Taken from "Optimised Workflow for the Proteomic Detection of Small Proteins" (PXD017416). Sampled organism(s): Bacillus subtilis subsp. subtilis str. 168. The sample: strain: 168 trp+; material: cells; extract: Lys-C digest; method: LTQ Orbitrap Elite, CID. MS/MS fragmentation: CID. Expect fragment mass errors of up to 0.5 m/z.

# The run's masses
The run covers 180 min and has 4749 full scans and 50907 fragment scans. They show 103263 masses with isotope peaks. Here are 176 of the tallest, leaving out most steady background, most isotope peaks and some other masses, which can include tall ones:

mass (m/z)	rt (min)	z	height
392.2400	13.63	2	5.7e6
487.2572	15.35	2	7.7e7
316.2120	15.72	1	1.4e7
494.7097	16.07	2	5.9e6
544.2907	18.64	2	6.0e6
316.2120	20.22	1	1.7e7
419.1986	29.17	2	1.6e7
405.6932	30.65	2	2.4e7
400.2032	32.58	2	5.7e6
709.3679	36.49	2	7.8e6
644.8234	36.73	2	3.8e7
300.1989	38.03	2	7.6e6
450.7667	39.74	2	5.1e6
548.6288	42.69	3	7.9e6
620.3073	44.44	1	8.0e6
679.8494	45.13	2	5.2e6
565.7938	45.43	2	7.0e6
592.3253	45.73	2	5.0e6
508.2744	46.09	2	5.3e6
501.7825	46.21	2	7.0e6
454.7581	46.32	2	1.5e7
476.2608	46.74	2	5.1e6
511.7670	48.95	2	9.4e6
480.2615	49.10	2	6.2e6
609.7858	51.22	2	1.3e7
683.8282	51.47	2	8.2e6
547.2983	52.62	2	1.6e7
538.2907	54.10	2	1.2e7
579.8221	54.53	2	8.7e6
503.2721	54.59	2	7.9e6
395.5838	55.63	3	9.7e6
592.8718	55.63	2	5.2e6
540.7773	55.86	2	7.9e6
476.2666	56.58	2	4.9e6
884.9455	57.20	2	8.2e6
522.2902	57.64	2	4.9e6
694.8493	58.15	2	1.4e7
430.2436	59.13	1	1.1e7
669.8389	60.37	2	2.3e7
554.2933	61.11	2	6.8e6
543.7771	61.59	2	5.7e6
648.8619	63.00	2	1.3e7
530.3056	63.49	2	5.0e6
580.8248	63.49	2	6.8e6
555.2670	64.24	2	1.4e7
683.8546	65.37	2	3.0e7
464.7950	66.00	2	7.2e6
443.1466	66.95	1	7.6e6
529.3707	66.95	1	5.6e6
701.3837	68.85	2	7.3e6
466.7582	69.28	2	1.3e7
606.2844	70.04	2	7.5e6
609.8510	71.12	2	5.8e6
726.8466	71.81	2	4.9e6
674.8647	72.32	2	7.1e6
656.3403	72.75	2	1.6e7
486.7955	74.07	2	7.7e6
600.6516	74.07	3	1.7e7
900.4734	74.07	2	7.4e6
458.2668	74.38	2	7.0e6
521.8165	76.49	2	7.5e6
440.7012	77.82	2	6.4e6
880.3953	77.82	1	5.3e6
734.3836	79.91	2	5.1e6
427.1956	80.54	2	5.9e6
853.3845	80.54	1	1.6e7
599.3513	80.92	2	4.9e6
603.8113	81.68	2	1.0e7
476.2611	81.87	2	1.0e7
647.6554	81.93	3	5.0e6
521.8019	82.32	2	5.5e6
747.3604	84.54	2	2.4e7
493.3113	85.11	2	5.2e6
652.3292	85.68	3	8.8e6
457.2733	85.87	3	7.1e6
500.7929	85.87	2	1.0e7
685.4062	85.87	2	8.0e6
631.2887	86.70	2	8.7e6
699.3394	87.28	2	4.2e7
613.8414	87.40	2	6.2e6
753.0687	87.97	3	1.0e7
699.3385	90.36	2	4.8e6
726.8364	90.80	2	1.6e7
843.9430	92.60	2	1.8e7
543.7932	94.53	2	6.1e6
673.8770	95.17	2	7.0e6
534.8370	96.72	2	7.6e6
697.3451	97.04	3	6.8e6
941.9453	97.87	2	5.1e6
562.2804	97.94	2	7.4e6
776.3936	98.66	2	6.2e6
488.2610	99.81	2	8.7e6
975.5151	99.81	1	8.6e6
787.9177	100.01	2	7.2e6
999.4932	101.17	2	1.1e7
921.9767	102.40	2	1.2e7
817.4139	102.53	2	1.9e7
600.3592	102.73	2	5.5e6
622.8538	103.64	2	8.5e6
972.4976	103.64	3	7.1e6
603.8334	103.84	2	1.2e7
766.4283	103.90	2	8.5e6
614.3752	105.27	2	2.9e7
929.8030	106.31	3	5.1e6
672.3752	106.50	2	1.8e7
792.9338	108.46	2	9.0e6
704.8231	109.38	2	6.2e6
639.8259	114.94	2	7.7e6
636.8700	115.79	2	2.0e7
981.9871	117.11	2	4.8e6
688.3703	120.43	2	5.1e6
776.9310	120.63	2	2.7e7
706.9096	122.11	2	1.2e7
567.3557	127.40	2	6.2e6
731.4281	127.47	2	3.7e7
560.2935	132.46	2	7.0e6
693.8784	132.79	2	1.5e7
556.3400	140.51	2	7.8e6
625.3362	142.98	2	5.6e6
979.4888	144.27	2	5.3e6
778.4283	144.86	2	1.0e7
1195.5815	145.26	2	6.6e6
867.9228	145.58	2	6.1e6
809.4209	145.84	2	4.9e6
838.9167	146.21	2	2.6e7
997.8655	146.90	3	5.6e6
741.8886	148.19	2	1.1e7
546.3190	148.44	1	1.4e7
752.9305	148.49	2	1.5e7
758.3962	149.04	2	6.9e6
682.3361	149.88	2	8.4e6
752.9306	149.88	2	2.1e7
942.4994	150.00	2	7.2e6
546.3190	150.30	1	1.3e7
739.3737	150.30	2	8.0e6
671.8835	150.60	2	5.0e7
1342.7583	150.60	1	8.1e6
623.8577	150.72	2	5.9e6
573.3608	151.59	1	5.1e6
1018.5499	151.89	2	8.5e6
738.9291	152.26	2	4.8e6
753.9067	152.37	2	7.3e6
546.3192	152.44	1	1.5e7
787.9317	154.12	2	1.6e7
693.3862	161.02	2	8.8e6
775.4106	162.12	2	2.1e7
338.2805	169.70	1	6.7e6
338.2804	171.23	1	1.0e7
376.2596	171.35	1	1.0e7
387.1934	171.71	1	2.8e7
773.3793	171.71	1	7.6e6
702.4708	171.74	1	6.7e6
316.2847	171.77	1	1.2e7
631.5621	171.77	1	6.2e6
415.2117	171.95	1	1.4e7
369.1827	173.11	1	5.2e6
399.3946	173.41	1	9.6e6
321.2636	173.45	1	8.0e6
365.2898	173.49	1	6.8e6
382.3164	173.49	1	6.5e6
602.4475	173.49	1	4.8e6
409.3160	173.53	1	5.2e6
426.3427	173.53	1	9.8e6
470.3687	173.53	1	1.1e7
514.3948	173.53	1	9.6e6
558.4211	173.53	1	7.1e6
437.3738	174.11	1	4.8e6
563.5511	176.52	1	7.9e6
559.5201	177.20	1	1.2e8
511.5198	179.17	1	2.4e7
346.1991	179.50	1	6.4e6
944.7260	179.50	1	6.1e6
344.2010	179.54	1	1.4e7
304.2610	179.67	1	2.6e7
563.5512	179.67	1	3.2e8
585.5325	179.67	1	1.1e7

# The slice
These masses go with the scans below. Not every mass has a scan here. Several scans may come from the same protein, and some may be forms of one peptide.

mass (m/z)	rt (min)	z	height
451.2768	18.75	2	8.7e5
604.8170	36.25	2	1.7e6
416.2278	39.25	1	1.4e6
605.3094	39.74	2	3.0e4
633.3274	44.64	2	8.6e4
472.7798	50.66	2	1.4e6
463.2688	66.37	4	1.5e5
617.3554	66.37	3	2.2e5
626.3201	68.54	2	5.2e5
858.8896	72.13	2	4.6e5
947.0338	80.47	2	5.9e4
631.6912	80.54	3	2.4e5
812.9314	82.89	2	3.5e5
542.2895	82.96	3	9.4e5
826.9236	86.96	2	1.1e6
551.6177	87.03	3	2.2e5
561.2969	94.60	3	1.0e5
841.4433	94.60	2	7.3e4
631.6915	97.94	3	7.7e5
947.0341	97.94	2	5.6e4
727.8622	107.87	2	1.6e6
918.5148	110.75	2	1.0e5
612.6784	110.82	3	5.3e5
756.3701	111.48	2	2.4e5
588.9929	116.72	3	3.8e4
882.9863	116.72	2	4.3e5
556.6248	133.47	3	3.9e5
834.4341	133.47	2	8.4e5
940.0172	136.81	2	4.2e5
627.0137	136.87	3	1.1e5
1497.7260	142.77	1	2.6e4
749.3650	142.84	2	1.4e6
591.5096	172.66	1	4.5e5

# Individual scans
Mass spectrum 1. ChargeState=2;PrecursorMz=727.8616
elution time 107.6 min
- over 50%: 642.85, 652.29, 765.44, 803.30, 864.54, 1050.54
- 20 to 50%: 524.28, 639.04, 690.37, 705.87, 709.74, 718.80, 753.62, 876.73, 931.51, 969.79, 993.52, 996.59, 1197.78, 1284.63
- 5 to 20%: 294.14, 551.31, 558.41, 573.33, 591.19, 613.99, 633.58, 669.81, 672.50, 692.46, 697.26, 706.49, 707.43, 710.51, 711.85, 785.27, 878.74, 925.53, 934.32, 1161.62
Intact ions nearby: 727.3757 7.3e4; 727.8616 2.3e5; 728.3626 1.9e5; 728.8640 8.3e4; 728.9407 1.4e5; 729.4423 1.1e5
Annotated peaks:
m/z 294.14: y(2) +FK
m/z 524.28: y(4) +DD
m/z 652.29: y(5) +Q
m/z 765.44: y(6) +L
m/z 864.54: y(7) +V
m/z 993.52: y(8) +E
m/z 1050.54: y(9) +G
m/z 1197.78: y(10) +F
m/z 1284.63: y(11) +S
m/z 642.85: y(11)^2
m/z 692.46: y(12)^2 +V
m/z 591.19: b(6)
m/z 690.37: b(7) +V
m/z 931.51: b(9) +LQ
m/z 1161.62: b(11) +DD
m/z 573.33: b(6)-H2O
m/z 718.80: precursor-H2O^2
Proposed sequence: AVSFGEVLQDDFK, 0.99
Source protein: Serine hydroxymethyltransferase (glyA, P39148)

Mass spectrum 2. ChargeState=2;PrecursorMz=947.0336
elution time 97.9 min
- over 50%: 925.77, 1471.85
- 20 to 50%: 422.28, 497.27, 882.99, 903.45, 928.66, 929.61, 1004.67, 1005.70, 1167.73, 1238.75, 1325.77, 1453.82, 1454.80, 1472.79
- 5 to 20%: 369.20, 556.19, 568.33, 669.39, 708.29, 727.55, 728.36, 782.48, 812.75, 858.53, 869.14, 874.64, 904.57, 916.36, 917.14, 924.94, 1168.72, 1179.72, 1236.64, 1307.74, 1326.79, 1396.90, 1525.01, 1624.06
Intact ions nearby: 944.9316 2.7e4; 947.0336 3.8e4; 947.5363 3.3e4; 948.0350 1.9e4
Annotated peaks:
m/z 1004.67: y(8)
m/z 1167.73: y(9) +Y
m/z 1238.75: y(10) +A
m/z 1325.77: y(11) +S
m/z 1396.90: y(12) +A
m/z 1453.82: y(13) +G
m/z 1525.01: y(14) +A
m/z 1624.06: y(15) +V
m/z 812.75: y(15)^2
m/z 869.14: y(16)^2 +I
m/z 369.20: b(3) +[Carbamyl]-LIV
m/z 497.27: b(5) +AG
m/z 568.33: b(6) +A
m/z 1471.85: b(14)
m/z 1307.74: y(11)-H2O
m/z 422.28: y(3) or b(4)-H2O
m/z 727.55: y(13)^2 or b(14)-H2O^2
m/z 1005.70: y(8) M+1
m/z 1168.72: y(9) M+1
m/z 1326.79: y(11) M+1
m/z 1472.79: b(14) M+1
Proposed sequence: [Carbamyl]-LIVAGASAYPRTIDFKK, 0.90
Source protein: Serine hydroxymethyltransferase (glyA, P39148)

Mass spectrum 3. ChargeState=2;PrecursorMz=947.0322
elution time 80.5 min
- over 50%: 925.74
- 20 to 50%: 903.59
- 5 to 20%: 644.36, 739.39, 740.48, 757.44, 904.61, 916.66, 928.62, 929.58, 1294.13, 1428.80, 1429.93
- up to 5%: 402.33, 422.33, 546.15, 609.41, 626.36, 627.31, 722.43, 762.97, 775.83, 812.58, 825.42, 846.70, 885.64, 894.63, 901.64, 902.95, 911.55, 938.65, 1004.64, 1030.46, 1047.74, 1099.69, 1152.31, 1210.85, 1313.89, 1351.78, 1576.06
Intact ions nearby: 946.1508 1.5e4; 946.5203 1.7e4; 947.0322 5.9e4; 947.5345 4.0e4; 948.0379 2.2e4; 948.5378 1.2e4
Annotated peaks:
m/z 1047.74: y(8)
m/z 1210.85: y(9) +Y
m/z 846.70: b(9)
m/z 1099.69: b(11) +PR
m/z 1313.89: b(13) +TI
m/z 1428.80: b(14) +D
m/z 1576.06: b(15) +F
m/z 1030.46: y(8)-NH3
m/z 1351.78: y(11)-NH3
m/z 925.74: b(10)-H2O
m/z 1429.93: b(14) M+1
Proposed sequence: LIVAGASAYPRTIDFK[Carbamyl]K, 0.30; LIVAGASAYPRTIDFKK[Carbamyl], 0.05
These differ only in where the modification sits.
Source protein: Serine hydroxymethyltransferase (glyA, P39148), if the peptide is right

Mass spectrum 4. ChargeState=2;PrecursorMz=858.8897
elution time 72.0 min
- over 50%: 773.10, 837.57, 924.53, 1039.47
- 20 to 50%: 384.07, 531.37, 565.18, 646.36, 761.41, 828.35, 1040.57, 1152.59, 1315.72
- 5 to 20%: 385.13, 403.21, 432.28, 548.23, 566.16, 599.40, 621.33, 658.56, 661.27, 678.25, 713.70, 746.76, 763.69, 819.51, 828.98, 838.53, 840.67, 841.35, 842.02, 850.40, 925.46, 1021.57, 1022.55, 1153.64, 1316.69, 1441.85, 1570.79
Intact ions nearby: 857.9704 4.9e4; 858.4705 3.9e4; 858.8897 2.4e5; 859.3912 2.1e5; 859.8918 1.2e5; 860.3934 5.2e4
Annotated peaks:
m/z 432.28: y(3) +REK
m/z 531.37: y(4) +V
m/z 646.36: y(5) +D
m/z 761.41: y(6) +D
m/z 924.53: y(7) +Y
m/z 1039.47: y(8) +D
m/z 1152.59: y(9) +I
m/z 1315.72: y(10) +Y
m/z 658.56: y(10)^2
m/z 773.10: y(12)^2 +TQ
m/z 565.18: b(4)
m/z 678.25: b(5) +I
m/z 1441.85: b(11)
m/z 1570.79: b(12) +E
m/z 1021.57: y(8)-H2O
m/z 1022.55: y(8)-NH3
m/z 384.07: b(3)-H2O
m/z 548.23: b(4)-NH3
m/z 661.27: b(5)-NH3
m/z 566.16: b(4) M+1
m/z 925.46: y(7) M+1
m/z 1040.57: y(8) M+1
m/z 1153.64: y(9) M+1
m/z 1316.69: y(10) M+1
Proposed sequence: [Carbamyl]-ETQYIDYDDVREK, 0.90
Source protein: Serine hydroxymethyltransferase (glyA, P39148)

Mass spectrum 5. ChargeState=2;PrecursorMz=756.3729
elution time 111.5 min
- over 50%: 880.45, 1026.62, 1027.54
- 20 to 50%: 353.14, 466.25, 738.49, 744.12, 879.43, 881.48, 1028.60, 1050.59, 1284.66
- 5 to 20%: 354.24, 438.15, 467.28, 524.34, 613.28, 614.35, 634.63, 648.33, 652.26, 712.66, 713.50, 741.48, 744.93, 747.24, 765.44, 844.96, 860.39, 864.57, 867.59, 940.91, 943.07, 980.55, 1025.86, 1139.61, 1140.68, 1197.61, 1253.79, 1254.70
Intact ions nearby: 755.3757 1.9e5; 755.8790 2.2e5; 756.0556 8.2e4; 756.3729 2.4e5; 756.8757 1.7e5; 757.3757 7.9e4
Relative to scan 1, this peptide measures about 57.02 Da heavier. The peaks in common include that scan's y(4), y(5), y(6), y(7), y(9), y(10) and y(11). Shifted by that mass: scan 1's b(6) to 648.33.
Annotated peaks:
m/z 524.34: y(4)
m/z 652.26: y(5) +Q
m/z 765.44: y(6) +L
m/z 864.57: y(7) +V
m/z 1050.59: y(9) +GE
m/z 1197.61: y(10) +F
m/z 1284.66: y(11) +S
m/z 648.33: b(6)
m/z 860.39: b(8) +VL
Proposed sequence: [Carbamidomethyl]-AVSFGEVLQDDFK, 0.70
Source protein: Serine hydroxymethyltransferase (glyA, P39148), if the peptide is right

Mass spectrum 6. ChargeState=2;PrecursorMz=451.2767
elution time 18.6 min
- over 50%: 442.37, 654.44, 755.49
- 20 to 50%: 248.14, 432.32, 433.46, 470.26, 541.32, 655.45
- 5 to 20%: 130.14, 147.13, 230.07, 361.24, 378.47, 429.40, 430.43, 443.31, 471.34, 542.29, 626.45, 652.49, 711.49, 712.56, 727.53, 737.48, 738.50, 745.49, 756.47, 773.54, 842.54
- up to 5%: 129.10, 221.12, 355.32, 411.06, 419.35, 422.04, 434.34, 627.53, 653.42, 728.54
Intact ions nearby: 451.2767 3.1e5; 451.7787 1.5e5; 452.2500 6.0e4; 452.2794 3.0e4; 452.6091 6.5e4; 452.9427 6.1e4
Annotated peaks:
m/z 147.13: y(1) +K
m/z 248.14: y(2) +T
m/z 361.24: y(3) +L
m/z 432.32: y(4) +A
m/z 745.49: y(7) +LAE
m/z 470.26: b(4)
m/z 541.32: b(5) +A
m/z 654.44: b(6) +L
m/z 755.49: b(7) +T
m/z 378.47: b(7)^2
m/z 130.14: y(1)-NH3
m/z 230.07: y(2)-H2O
m/z 737.48: b(7)-H2O
m/z 626.45: a(6)
m/z 727.53: y(7)-H2O or a(7)
m/z 442.37: precursor-H2O^2
m/z 471.34: b(4) M+1
m/z 542.29: b(5) M+1
m/z 655.45: b(6) M+1
m/z 756.47: b(7) M+1
Proposed sequence: RLAEALTK, 0.99
Source protein: Serine hydroxymethyltransferase (glyA, P39148)

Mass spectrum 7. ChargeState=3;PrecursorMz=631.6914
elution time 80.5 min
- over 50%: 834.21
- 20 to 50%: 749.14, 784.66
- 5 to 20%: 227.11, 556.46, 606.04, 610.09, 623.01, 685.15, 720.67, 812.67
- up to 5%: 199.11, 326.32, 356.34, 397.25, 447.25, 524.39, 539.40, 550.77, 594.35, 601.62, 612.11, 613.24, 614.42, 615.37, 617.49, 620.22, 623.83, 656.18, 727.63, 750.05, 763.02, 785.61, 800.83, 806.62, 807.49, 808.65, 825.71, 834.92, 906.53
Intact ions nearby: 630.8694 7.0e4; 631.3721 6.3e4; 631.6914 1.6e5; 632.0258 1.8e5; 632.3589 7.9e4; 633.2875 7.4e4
Annotated peaks:
m/z 524.39: y(8)^2
m/z 606.04: y(9)^2 +Y
m/z 685.15: y(11)^2 +SA
m/z 720.67: y(12)^2 +A
m/z 749.14: y(13)^2 +G
m/z 784.66: y(14)^2 +A
m/z 834.21: y(15)^2 +V
m/z 227.11: b(2) +LI
m/z 326.32: b(3) +V
m/z 397.25: b(4) +A
Proposed sequence: LIVAGASAYPRTIDFK[Carbamyl]K, 0.75
Source protein: Serine hydroxymethyltransferase (glyA, P39148), if the peptide is right

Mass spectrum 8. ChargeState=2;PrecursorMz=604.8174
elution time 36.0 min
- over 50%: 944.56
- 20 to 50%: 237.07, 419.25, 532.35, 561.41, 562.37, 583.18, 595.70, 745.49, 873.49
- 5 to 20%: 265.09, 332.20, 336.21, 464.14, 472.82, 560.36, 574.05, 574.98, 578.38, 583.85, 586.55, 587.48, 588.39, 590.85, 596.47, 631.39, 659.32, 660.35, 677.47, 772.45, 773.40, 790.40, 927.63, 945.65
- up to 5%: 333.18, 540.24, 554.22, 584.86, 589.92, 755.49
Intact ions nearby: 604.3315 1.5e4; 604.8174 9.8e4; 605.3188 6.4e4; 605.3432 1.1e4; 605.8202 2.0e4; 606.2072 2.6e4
Annotated peaks:
m/z 332.20: y(3) +NAK
m/z 419.25: y(4) +S
m/z 532.35: y(5) +I
m/z 631.39: y(6) +V
m/z 745.49: y(7) +N
m/z 873.49: y(8) +Q
m/z 944.56: y(9) +A
m/z 472.82: y(9)^2
m/z 554.22: y(10)^2 +Y
m/z 265.09: b(2) +TY
m/z 336.21: b(3) +A
m/z 464.14: b(4) +Q
m/z 578.38: b(5) +N
m/z 677.47: b(6) +V
m/z 790.40: b(7) +I
m/z 927.63: y(9)-NH3
m/z 560.36: b(5)-H2O
m/z 659.32: b(6)-H2O
m/z 660.35: b(6)-NH3
m/z 772.45: b(7)-H2O
m/z 237.07: a(2)
m/z 595.70: precursor-H2O^2
m/z 945.65: y(9) M+1
Proposed sequence: TYAQNVISNAK, 0.99
Source protein: Serine hydroxymethyltransferase (glyA, P39148)

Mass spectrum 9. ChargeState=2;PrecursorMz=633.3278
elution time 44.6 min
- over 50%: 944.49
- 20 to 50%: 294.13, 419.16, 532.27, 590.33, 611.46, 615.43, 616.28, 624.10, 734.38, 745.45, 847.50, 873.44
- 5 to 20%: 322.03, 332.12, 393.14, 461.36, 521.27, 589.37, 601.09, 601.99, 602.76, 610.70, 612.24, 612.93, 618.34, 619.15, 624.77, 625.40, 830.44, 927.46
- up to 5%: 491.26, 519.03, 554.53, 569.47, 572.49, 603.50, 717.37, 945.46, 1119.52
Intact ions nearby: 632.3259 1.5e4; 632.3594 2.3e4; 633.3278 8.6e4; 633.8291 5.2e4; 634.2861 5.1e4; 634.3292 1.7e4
Relative to scan 8, the neutral mass is about 57.02 Da heavier. The peaks in common include scan 8's y(3), y(4), y(5), y(7), y(8) and y(9). Moved by the same mass: that scan's b(2) to 322.03, b(3) to 393.14, b(4) to 521.27, b(6) to 734.38, b(7) to 847.50.
Annotated peaks:
m/z 332.12: y(3) +NAK
m/z 419.16: y(4) +S
m/z 532.27: y(5) +I
m/z 745.45: y(7) +NV
m/z 873.44: y(8) +Q
m/z 944.49: y(9) +A
m/z 322.03: b(2) +[Carbamidomethyl]-TY
m/z 393.14: b(3) +A
m/z 521.27: b(4) +Q
m/z 734.38: b(6) +NV
m/z 847.50: b(7) +I
m/z 1119.52: b(10) +SNA
m/z 927.46: y(9)-NH3
m/z 618.34: b(5)-NH3
m/z 717.37: b(6)-NH3
m/z 830.44: b(7)-NH3
m/z 294.13: a(2)
m/z 624.10: precursor-H2O^2
m/z 619.15: b(5)-NH3 M+1
m/z 945.46: y(9) M+1
Proposed sequence: [Carbamidomethyl]-TYAQNVISNAK, 0.65
Source protein: Serine hydroxymethyltransferase (glyA, P39148), if the peptide is right

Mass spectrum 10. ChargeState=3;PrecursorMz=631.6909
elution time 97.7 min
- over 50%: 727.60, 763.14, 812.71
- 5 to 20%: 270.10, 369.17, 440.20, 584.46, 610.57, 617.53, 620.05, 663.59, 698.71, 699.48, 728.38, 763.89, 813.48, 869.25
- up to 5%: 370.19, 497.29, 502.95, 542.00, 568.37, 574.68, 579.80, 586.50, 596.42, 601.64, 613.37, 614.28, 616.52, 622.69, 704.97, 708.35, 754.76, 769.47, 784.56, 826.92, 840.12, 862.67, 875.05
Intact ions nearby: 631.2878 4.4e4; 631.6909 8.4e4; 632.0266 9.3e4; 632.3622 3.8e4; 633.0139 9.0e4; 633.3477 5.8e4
The same neutral mass as scan 2, at another charge and at about the same time. The peaks in common include scan 2's b(3), b(5), b(6), y(15)^2 and y(16)^2.
Annotated peaks:
m/z 584.46: y(9)^2
m/z 620.05: y(10)^2 +A
m/z 663.59: y(11)^2 +S
m/z 698.71: y(12)^2 +A
m/z 727.60: y(13)^2 +G
m/z 763.14: y(14)^2 +A
m/z 812.71: y(15)^2 +V
m/z 869.25: y(16)^2 +I
m/z 270.10: b(2) +[Carbamyl]-LI
m/z 369.17: b(3) +V
m/z 440.20: b(4) +A
m/z 497.29: b(5) +G
m/z 568.37: b(6) +A
m/z 708.35: b(8)-H2O
m/z 613.37: b(12)-H2O^2
m/z 370.19: b(3) M+1
Proposed sequence: [Carbamyl]-LIVAGASAYPRTIDFKK, 0.85
Source protein: Serine hydroxymethyltransferase (glyA, P39148)

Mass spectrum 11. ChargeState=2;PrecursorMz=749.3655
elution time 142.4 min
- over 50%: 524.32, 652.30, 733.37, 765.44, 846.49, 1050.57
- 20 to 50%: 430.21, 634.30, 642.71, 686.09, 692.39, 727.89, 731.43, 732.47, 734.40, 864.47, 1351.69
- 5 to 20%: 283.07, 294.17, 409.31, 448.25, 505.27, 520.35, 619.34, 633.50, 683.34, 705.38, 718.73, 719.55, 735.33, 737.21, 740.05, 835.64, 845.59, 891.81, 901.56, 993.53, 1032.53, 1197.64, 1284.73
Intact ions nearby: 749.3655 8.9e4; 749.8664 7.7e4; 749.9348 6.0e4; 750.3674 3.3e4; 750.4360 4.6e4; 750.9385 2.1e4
Against scan 1, this peptide measures about 43.01 Da heavier. The peaks in common include scan 1's y(6), y(7), y(8), y(9), y(10), y(11), y(11)^2 and y(12)^2. Moved by the same mass: that scan's b(6) to 634.30, b(7) to 733.37.
Annotated peaks:
m/z 294.17: y(2) +FK
m/z 409.31: y(3) +D
m/z 524.32: y(4) +D
m/z 652.30: y(5) +Q
m/z 765.44: y(6) +L
m/z 864.47: y(7) +V
m/z 993.53: y(8) +E
m/z 1050.57: y(9) +G
m/z 1197.64: y(10) +F
m/z 1284.73: y(11) +S
m/z 642.71: y(11)^2
m/z 692.39: y(12)^2 +V
m/z 448.25: b(4)
m/z 505.27: b(5) +G
m/z 634.30: b(6) +E
m/z 733.37: b(7) +V
m/z 846.49: b(8) +L
m/z 1351.69: b(12)
m/z 1032.53: y(9)-H2O
m/z 283.07: b(3)-H2O
m/z 430.21: b(4)-H2O
m/z 705.38: a(7)
m/z 734.40: b(7) M+1
Proposed sequence: [Carbamyl]-AVSFGEVLQDDFK, 0.90
Source protein: Serine hydroxymethyltransferase (glyA, P39148)

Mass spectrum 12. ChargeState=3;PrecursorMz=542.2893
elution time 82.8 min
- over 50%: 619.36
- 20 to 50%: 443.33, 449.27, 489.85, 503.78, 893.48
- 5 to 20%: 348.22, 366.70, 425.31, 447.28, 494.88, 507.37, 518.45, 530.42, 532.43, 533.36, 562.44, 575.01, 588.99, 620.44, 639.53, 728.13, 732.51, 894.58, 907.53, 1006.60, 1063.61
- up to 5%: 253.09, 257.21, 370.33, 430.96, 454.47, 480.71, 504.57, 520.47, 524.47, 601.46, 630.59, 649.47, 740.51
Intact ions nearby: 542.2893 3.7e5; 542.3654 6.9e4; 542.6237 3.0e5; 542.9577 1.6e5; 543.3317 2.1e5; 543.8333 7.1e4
Annotated peaks:
m/z 348.22: y(3) +SNK
m/z 449.27: y(4) +T
m/z 562.44: y(5) +I
m/z 619.36: y(6) +G
m/z 732.51: y(7) +I
m/z 366.70: y(7)^2
m/z 728.13: y(13)^2
m/z 649.47: b(6)
m/z 893.48: b(8) +DE
m/z 447.28: b(8)^2
m/z 1006.60: b(9) +I
m/z 503.78: b(9)^2
m/z 1063.61: b(10) +G
m/z 532.43: b(10)^2
m/z 588.99: b(11)^2 +I
m/z 639.53: b(12)^2 +T
m/z 601.46: y(6)-H2O
m/z 494.88: b(9)-H2O^2
m/z 620.44: y(6) M+1
m/z 894.58: b(8) M+1
Proposed sequence: VAEHVLDEIGITSNK, 0.99
Source protein: Serine hydroxymethyltransferase (glyA, P39148)

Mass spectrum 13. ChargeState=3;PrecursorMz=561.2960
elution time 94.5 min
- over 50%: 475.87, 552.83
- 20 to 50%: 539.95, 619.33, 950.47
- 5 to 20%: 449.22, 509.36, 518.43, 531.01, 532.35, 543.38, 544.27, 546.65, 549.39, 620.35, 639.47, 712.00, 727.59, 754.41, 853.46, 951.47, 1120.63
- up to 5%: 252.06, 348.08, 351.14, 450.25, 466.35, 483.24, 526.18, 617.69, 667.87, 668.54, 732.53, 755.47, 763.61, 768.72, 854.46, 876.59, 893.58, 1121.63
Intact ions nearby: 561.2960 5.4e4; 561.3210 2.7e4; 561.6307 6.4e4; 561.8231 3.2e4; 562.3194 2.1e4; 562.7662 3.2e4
Against scan 12, this peptide measures about 57.02 Da heavier. Recurring here: scan 12's y(3), y(4), y(6) and y(7). Shifted by that mass, divided by the ion's charge: that scan's b(8) to 950.47, b(8)^2 to 475.87, b(9)^2 to 532.35, b(10) to 1120.63, b(12)^2 to 667.87.
Annotated peaks:
m/z 348.08: y(3) +SNK
m/z 449.22: y(4) +T
m/z 619.33: y(6) +GI
m/z 732.53: y(7) +I
m/z 727.59: y(13)^2
m/z 763.61: y(14)^2 +A
m/z 509.36: y(14)^3
m/z 950.47: b(8)
m/z 475.87: b(8)^2
m/z 532.35: b(9)^2 +I
m/z 1120.63: b(10) +G
m/z 667.87: b(12)^2 +IT
m/z 768.72: b(14)^2 +SN
m/z 544.27: y(5)-H2O
m/z 754.41: y(14)-H2O^2
m/z 450.25: y(4) M+1
m/z 620.35: y(6) M+1
m/z 951.47: b(8) M+1
m/z 1121.63: b(10) M+1
Proposed sequence: [Carbamidomethyl]-VAEHVLDEIGITSNK, 0.85
Source protein: Serine hydroxymethyltransferase (glyA, P39148)

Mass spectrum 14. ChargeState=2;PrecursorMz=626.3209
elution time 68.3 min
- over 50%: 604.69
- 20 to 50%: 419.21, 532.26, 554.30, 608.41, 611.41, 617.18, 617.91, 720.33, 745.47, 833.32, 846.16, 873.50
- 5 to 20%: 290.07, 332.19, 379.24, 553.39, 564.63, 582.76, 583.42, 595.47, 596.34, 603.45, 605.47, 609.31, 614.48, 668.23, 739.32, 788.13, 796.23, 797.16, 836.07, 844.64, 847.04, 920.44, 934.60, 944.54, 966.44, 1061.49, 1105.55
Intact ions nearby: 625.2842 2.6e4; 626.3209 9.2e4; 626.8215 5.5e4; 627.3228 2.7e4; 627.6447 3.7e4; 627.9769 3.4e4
Compared with scan 8, this peptide measures about 43.01 Da heavier. Recurring here: that scan's y(3), y(4), y(5), y(7), y(8), y(9) and y(10)^2. Shifted by that mass: scan 8's b(3) to 379.24, b(6) to 720.33, b(7) to 833.32.
Annotated peaks:
m/z 332.19: y(3) +NAK
m/z 419.21: y(4) +S
m/z 532.26: y(5) +I
m/z 745.47: y(7) +NV
m/z 873.50: y(8) +Q
m/z 944.54: y(9) +A
m/z 554.30: y(10)^2 +Y
m/z 379.24: b(3) +[Carbamyl]-TYA
m/z 720.33: b(6) +QNV
m/z 833.32: b(7) +I
m/z 920.44: b(8) +S
m/z 1105.55: b(10) +NA
m/z 290.07: b(2)-H2O
m/z 603.45: b(5)-H2O
m/z 617.18: precursor-H2O^2
Proposed sequence: [Carbamyl]-TYAQNVISNAK, 0.90
Source protein: Serine hydroxymethyltransferase (glyA, P39148)

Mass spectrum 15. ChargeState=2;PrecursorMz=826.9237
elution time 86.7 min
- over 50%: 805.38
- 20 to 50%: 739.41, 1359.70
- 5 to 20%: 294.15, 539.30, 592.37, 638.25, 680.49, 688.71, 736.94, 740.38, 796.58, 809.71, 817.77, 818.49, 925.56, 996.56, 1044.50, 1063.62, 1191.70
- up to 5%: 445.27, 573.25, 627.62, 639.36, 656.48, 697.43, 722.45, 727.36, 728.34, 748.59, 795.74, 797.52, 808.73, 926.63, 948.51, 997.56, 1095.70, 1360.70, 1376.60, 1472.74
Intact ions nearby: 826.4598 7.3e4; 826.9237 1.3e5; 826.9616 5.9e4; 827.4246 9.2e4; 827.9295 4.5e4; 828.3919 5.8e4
Annotated peaks:
m/z 445.27: y(4)
m/z 592.37: y(5) +F
m/z 948.51: y(8) +EQV
m/z 1063.62: y(9) +D
m/z 1359.70: y(12) +PAQ
m/z 680.49: y(12)^2
m/z 1472.74: y(13) +L
m/z 736.94: y(13)^2
m/z 294.15: b(2) +[Carbamyl]-HL
m/z 697.43: b(12)^2
m/z 573.25: b(5)-NH3
m/z 1044.50: b(9)-NH3
m/z 1376.60: b(12)-NH3
m/z 817.77: precursor-H2O^2
m/z 1360.70: y(12) M+1
Proposed sequence: [Carbamyl]-HLPAQDEQVFNAIK, 0.85
Source protein: Serine hydroxymethyltransferase (glyA, P39148)

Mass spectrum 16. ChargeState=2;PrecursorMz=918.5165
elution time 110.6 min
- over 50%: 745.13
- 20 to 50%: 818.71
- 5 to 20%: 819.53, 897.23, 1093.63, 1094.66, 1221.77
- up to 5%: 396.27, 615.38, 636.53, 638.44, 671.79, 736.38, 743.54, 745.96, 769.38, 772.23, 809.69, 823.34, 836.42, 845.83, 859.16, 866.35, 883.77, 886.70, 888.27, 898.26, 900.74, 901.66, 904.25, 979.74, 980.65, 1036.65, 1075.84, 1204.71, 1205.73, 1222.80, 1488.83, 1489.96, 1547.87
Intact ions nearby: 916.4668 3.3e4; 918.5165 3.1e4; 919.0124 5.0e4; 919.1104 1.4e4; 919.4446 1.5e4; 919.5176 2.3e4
Annotated peaks:
m/z 638.44: y(6)
m/z 769.38: y(7) +M
m/z 979.74: y(9) +PL
m/z 1036.65: y(10) +G
m/z 1093.63: y(11) +G
m/z 1221.77: y(12) +Q
m/z 1488.83: y(15) +PGI
m/z 745.13: y(15)^2
m/z 818.71: y(16)^2 +F
m/z 615.38: b(6)
m/z 743.54: b(7) +Q
m/z 1547.87: b(15)
m/z 1204.71: y(12)-NH3
m/z 980.65: y(9) M+1
m/z 1094.66: y(11) M+1
m/z 1205.73: y(12)-NH3 M+1
m/z 1222.80: y(12) M+1
m/z 1489.96: y(15) M+1
Proposed sequence: SIFPGIQGGPLMHVIAAK, 0.99
Source protein: Serine hydroxymethyltransferase (glyA, P39148)

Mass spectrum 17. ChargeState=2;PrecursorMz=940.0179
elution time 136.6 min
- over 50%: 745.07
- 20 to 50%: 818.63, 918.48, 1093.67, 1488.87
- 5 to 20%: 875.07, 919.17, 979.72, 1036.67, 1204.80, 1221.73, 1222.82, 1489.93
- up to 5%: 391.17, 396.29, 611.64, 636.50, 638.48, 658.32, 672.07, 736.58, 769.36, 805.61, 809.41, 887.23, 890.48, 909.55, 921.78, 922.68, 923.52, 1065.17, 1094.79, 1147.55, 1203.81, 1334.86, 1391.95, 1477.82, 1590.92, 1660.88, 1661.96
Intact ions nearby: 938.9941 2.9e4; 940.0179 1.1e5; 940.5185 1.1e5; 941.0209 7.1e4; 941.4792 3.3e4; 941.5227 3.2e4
Compared with scan 16, this peptide measures about 43.00 Da heavier. Shared peaks include scan 16's y(6), y(9), y(10), y(11), y(12), y(15), y(15)^2 and y(16)^2. Shifted by that mass: that scan's b(6) to 658.32, b(15) to 1590.92.
Annotated peaks:
m/z 638.48: y(6)
m/z 979.72: y(9) +PLM
m/z 1036.67: y(10) +G
m/z 1093.67: y(11) +G
m/z 1221.73: y(12) +Q
m/z 611.64: y(12)^2
m/z 1334.86: y(13) +I
m/z 1391.95: y(14) +G
m/z 1488.87: y(15) +P
m/z 745.07: y(15)^2
m/z 818.63: y(16)^2 +F
m/z 875.07: y(17)^2 +I
m/z 391.17: b(3) +[Carbamyl]-SIF
m/z 658.32: b(6) +PGI
m/z 1477.82: b(14)
m/z 1590.92: b(15) +I
m/z 1661.96: b(16) +A
m/z 1203.81: y(12)-H2O
m/z 1204.80: y(12)-NH3
m/z 1094.79: y(11) M+1
m/z 1222.82: y(12) M+1
m/z 1489.93: y(15) M+1
Proposed sequence: [Carbamyl]-SIFPGIQGGPLMHVIAAK, 0.85
Source protein: Serine hydroxymethyltransferase (glyA, P39148)

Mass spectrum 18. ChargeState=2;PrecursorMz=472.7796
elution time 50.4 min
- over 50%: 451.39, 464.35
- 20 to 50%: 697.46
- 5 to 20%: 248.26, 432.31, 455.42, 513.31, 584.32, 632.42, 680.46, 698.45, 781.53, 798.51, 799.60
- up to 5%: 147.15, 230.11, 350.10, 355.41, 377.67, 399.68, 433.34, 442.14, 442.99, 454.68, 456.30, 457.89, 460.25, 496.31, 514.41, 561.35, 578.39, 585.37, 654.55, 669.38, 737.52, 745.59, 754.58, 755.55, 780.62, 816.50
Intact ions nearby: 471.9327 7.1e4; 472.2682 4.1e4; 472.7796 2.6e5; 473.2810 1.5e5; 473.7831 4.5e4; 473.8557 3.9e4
Compared with scan 6, the neutral mass is about 43.01 Da heavier. Recurring here: scan 6's y(1), y(2), y(4) and y(7). Shifted by that mass: that scan's b(4) to 513.31, b(5) to 584.32, b(6) to 697.46, b(7) to 798.51.
Annotated peaks:
m/z 147.15: y(1) +K
m/z 248.26: y(2) +T
m/z 432.31: y(4) +AL
m/z 561.35: y(5) +E
m/z 632.42: y(6) +A
m/z 745.59: y(7) +L
m/z 513.31: b(4)
m/z 584.32: b(5) +A
m/z 697.46: b(6) +L
m/z 798.51: b(7) +T
m/z 230.11: y(2)-H2O
m/z 496.31: b(4)-NH3
m/z 680.46: b(6)-NH3
m/z 780.62: b(7)-H2O
m/z 781.53: b(7)-NH3
m/z 433.34: y(4) M+1
m/z 514.41: b(4) M+1
m/z 585.37: b(5) M+1
m/z 698.45: b(6) M+1
m/z 799.60: b(7) M+1
Proposed sequence: [Carbamyl]-RLAEALTK, 0.90
Source protein: Serine hydroxymethyltransferase (glyA, P39148)

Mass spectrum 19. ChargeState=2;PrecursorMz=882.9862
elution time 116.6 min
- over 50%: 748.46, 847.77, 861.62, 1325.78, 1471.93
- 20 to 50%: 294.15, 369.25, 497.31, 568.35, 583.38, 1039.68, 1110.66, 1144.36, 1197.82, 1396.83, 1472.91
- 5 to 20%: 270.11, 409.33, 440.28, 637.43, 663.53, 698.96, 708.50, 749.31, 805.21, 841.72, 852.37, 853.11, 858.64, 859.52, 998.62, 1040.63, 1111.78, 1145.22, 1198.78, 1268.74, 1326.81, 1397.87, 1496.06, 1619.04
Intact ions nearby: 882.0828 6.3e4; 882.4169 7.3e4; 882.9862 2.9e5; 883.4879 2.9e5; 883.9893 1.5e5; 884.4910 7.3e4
Compared with scan 10, this peptide measures about 128.09 Da lighter. The peaks in common include scan 10's b(2), b(3), b(4), b(5) and b(6). Moved by the same mass, divided by the ion's charge: scan 10's y(13)^2 to 663.53 (y(12)^2 here), y(14)^2 to 698.96 (y(13)^2 here), y(15)^2 to 748.46 (y(14)^2 here), y(16)^2 to 805.21 (y(15)^2 here).
Annotated peaks:
m/z 294.15: y(2) +FK
m/z 409.33: y(3) +D
m/z 1039.68: y(8)
m/z 1110.66: y(9) +A
m/z 1197.82: y(10) +S
m/z 1268.74: y(11) +A
m/z 1325.78: y(12) +G
m/z 663.53: y(12)^2
m/z 1396.83: y(13) +A
m/z 698.96: y(13)^2
m/z 1496.06: y(14) +V
m/z 748.46: y(14)^2
m/z 805.21: y(15)^2 +I
m/z 270.11: b(2) +[Carbamyl]-LI
m/z 369.25: b(3) +V
m/z 440.28: b(4) +A
m/z 497.31: b(5) +G
m/z 568.35: b(6) +A
m/z 1471.93: b(14)
m/z 1619.04: b(15) +F
m/z 858.64: y(7)-H2O
m/z 637.43: b(7)-H2O
m/z 708.50: b(8)-H2O
m/z 1040.63: y(8) M+1
m/z 1111.78: y(9) M+1
m/z 1198.78: y(10) M+1
m/z 1326.81: y(12) M+1
m/z 1397.87: y(13) M+1
m/z 1472.91: b(14) M+1
Proposed sequence: [Carbamyl]-LIVAGASAYPRTIDFK, 0.90
Source protein: Serine hydroxymethyltransferase (glyA, P39148)

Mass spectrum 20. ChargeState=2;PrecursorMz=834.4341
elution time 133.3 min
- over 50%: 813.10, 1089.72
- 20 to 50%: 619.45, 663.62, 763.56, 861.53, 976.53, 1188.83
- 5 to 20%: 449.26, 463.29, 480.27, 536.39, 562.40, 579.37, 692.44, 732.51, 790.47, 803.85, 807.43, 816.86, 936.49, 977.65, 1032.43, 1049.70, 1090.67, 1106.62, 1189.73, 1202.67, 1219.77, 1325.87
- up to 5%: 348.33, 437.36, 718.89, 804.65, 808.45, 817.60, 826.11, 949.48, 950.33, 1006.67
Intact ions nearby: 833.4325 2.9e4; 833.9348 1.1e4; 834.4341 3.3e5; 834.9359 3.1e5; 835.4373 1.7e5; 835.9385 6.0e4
Relative to scan 13, the neutral mass is about 14.01 Da lighter. The peaks in common include that scan's y(3), y(4), y(6), y(7) and y(14)^2. Moved by the same mass: scan 13's b(8) to 936.49, b(10) to 1106.62.
Annotated peaks:
m/z 348.33: y(3) +SNK
m/z 449.26: y(4) +T
m/z 562.40: y(5) +I
m/z 619.45: y(6) +G
m/z 732.51: y(7) +I
m/z 861.53: y(8) +E
m/z 976.53: y(9) +D
m/z 1089.72: y(10) +L
m/z 1188.83: y(11) +V
m/z 1325.87: y(12) +H
m/z 663.62: y(12)^2
m/z 763.56: y(14)^2 +AE
m/z 480.27: b(4)
m/z 579.37: b(5) +V
m/z 692.44: b(6) +L
m/z 807.43: b(7) +D
m/z 936.49: b(8) +E
m/z 1049.70: b(9) +I
m/z 1106.62: b(10) +G
m/z 1219.77: b(11) +I
m/z 536.39: y(10)-H2O^2
m/z 463.29: b(4)-NH3
m/z 790.47: b(7)-NH3
m/z 1202.67: b(11)-NH3
m/z 808.45: b(7) M+1
m/z 977.65: y(9) M+1
m/z 1090.67: y(10) M+1
m/z 1189.73: y(11) M+1
Proposed sequence: [Carbamyl]-VAEHVLDEIGITSNK, 0.85
Source protein: Serine hydroxymethyltransferase (glyA, P39148)

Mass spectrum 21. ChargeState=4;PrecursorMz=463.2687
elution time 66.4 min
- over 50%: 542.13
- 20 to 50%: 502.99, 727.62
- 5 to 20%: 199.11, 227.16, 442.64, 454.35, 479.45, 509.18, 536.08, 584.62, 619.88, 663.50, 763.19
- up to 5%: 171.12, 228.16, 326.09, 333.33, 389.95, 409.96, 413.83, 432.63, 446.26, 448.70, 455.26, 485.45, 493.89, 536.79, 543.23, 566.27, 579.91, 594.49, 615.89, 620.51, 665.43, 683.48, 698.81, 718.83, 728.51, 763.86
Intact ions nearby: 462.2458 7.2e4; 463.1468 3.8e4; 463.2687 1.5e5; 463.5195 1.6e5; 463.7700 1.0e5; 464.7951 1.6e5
Compared with scan 10, the neutral mass is about 43.01 Da lighter. Recurring here: that scan's y(9)^2, y(10)^2, y(11)^2, y(13)^2 and y(14)^2. Shifted by that mass: scan 10's b(2) to 227.16, b(5) to 454.35.
Annotated peaks:
m/z 502.99: y(8)^2
m/z 584.62: y(9)^2 +Y
m/z 619.88: y(10)^2 +A
m/z 663.50: y(11)^2 +S
m/z 442.64: y(11)^3
m/z 727.62: y(13)^2 +GA
m/z 485.45: y(13)^3
m/z 763.19: y(14)^2 +A
m/z 509.18: y(14)^3
m/z 542.13: y(15)^3 +V
m/z 579.91: y(16)^3 +I
m/z 227.16: b(2) +LI
m/z 454.35: b(5) +VAG
m/z 683.48: b(8) +ASA
m/z 536.08: y(15)-H2O^3
m/z 199.11: a(2) or b(4)^2
m/z 455.26: b(5) M+1
Proposed sequence: LIVAGASAYPRTIDFKK, 0.99
Source protein: Serine hydroxymethyltransferase (glyA, P39148)

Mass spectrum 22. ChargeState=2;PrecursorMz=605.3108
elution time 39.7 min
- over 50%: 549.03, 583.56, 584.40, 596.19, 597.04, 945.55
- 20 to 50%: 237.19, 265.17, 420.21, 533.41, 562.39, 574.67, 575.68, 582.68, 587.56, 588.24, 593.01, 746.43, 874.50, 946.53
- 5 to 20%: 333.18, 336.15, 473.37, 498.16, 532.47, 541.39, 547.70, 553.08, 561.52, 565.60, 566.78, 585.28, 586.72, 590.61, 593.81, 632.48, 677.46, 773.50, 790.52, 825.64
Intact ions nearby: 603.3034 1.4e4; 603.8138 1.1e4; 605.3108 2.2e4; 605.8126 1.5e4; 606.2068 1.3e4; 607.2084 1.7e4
Relative to scan 8, the neutral mass is about 0.99 Da heavier. Shared peaks include that scan's b(2), b(3), b(6) and b(7).
Annotated peaks:
m/z 333.18: y(3) +N[Deamidated]AK
m/z 420.21: y(4) +S
m/z 533.41: y(5) +I
m/z 632.48: y(6) +V
m/z 746.43: y(7) +N
m/z 874.50: y(8) +Q
m/z 945.55: y(9) +A
m/z 473.37: y(9)^2
m/z 265.17: b(2) +TY
m/z 336.15: b(3) +A
m/z 677.46: b(6) +QNV
m/z 790.52: b(7) +I
m/z 773.50: b(7)-NH3
m/z 237.19: a(2)
m/z 596.19: precursor-H2O^2
m/z 946.53: y(9) M+1
Proposed sequence: TYAQNVISN[Deamidated]AK, 0.95
Source protein: Serine hydroxymethyltransferase (glyA, P39148)

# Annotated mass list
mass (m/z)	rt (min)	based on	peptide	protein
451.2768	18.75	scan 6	RLAEALTK	glyA
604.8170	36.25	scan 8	TYAQNVISNAK	glyA
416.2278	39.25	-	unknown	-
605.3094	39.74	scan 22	TYAQNVISN[Deamidated]AK	glyA
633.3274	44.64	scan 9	[Carbamidomethyl]-TYAQNVISNAK (uncertain)	glyA, if the peptide is right
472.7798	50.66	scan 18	[Carbamyl]-RLAEALTK	glyA
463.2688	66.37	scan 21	LIVAGASAYPRTIDFKK	glyA
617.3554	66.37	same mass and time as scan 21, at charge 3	LIVAGASAYPRTIDFKK	glyA
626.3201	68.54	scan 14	[Carbamyl]-TYAQNVISNAK	glyA
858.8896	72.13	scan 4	[Carbamyl]-ETQYIDYDDVREK	glyA
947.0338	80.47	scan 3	LIVAGASAYPRTIDFK[Carbamyl]K (only a guess)	glyA, if the peptide is right
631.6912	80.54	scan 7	LIVAGASAYPRTIDFK[Carbamyl]K (uncertain)	glyA, if the peptide is right
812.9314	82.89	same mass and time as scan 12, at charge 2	VAEHVLDEIGITSNK	glyA
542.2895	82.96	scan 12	VAEHVLDEIGITSNK	glyA
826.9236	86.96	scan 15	[Carbamyl]-HLPAQDEQVFNAIK	glyA
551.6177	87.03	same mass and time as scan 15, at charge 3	[Carbamyl]-HLPAQDEQVFNAIK	glyA
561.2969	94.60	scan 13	[Carbamidomethyl]-VAEHVLDEIGITSNK	glyA
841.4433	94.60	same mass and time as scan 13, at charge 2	[Carbamidomethyl]-VAEHVLDEIGITSNK	glyA
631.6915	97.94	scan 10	[Carbamyl]-LIVAGASAYPRTIDFKK	glyA
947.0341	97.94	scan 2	[Carbamyl]-LIVAGASAYPRTIDFKK	glyA
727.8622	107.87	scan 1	AVSFGEVLQDDFK	glyA
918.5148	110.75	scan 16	SIFPGIQGGPLMHVIAAK	glyA
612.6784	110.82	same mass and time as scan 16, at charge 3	SIFPGIQGGPLMHVIAAK	glyA
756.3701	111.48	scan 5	[Carbamidomethyl]-AVSFGEVLQDDFK (uncertain)	glyA, if the peptide is right
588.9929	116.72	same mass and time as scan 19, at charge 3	[Carbamyl]-LIVAGASAYPRTIDFK	glyA
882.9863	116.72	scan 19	[Carbamyl]-LIVAGASAYPRTIDFK	glyA
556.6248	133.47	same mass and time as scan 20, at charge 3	[Carbamyl]-VAEHVLDEIGITSNK	glyA
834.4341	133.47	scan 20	[Carbamyl]-VAEHVLDEIGITSNK	glyA
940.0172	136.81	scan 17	[Carbamyl]-SIFPGIQGGPLMHVIAAK	glyA
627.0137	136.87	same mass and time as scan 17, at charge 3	[Carbamyl]-SIFPGIQGGPLMHVIAAK	glyA
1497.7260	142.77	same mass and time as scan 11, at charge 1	[Carbamyl]-AVSFGEVLQDDFK	glyA
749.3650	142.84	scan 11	[Carbamyl]-AVSFGEVLQDDFK	glyA
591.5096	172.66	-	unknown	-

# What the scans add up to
- Scans 1, 2, 4, 6, 8, 10, 11, 12, 13, 14, 15, 16, 17, 18, 19, 20, 21 and 22: 9 peptides of Serine hydroxymethyltransferase (glyA, P39148). These scans cover residues 3-16, 146-158, 166-182, 249-298 and 326-340 of its 415 residues. Scans 3, 5, 7 and 9 may belong here too.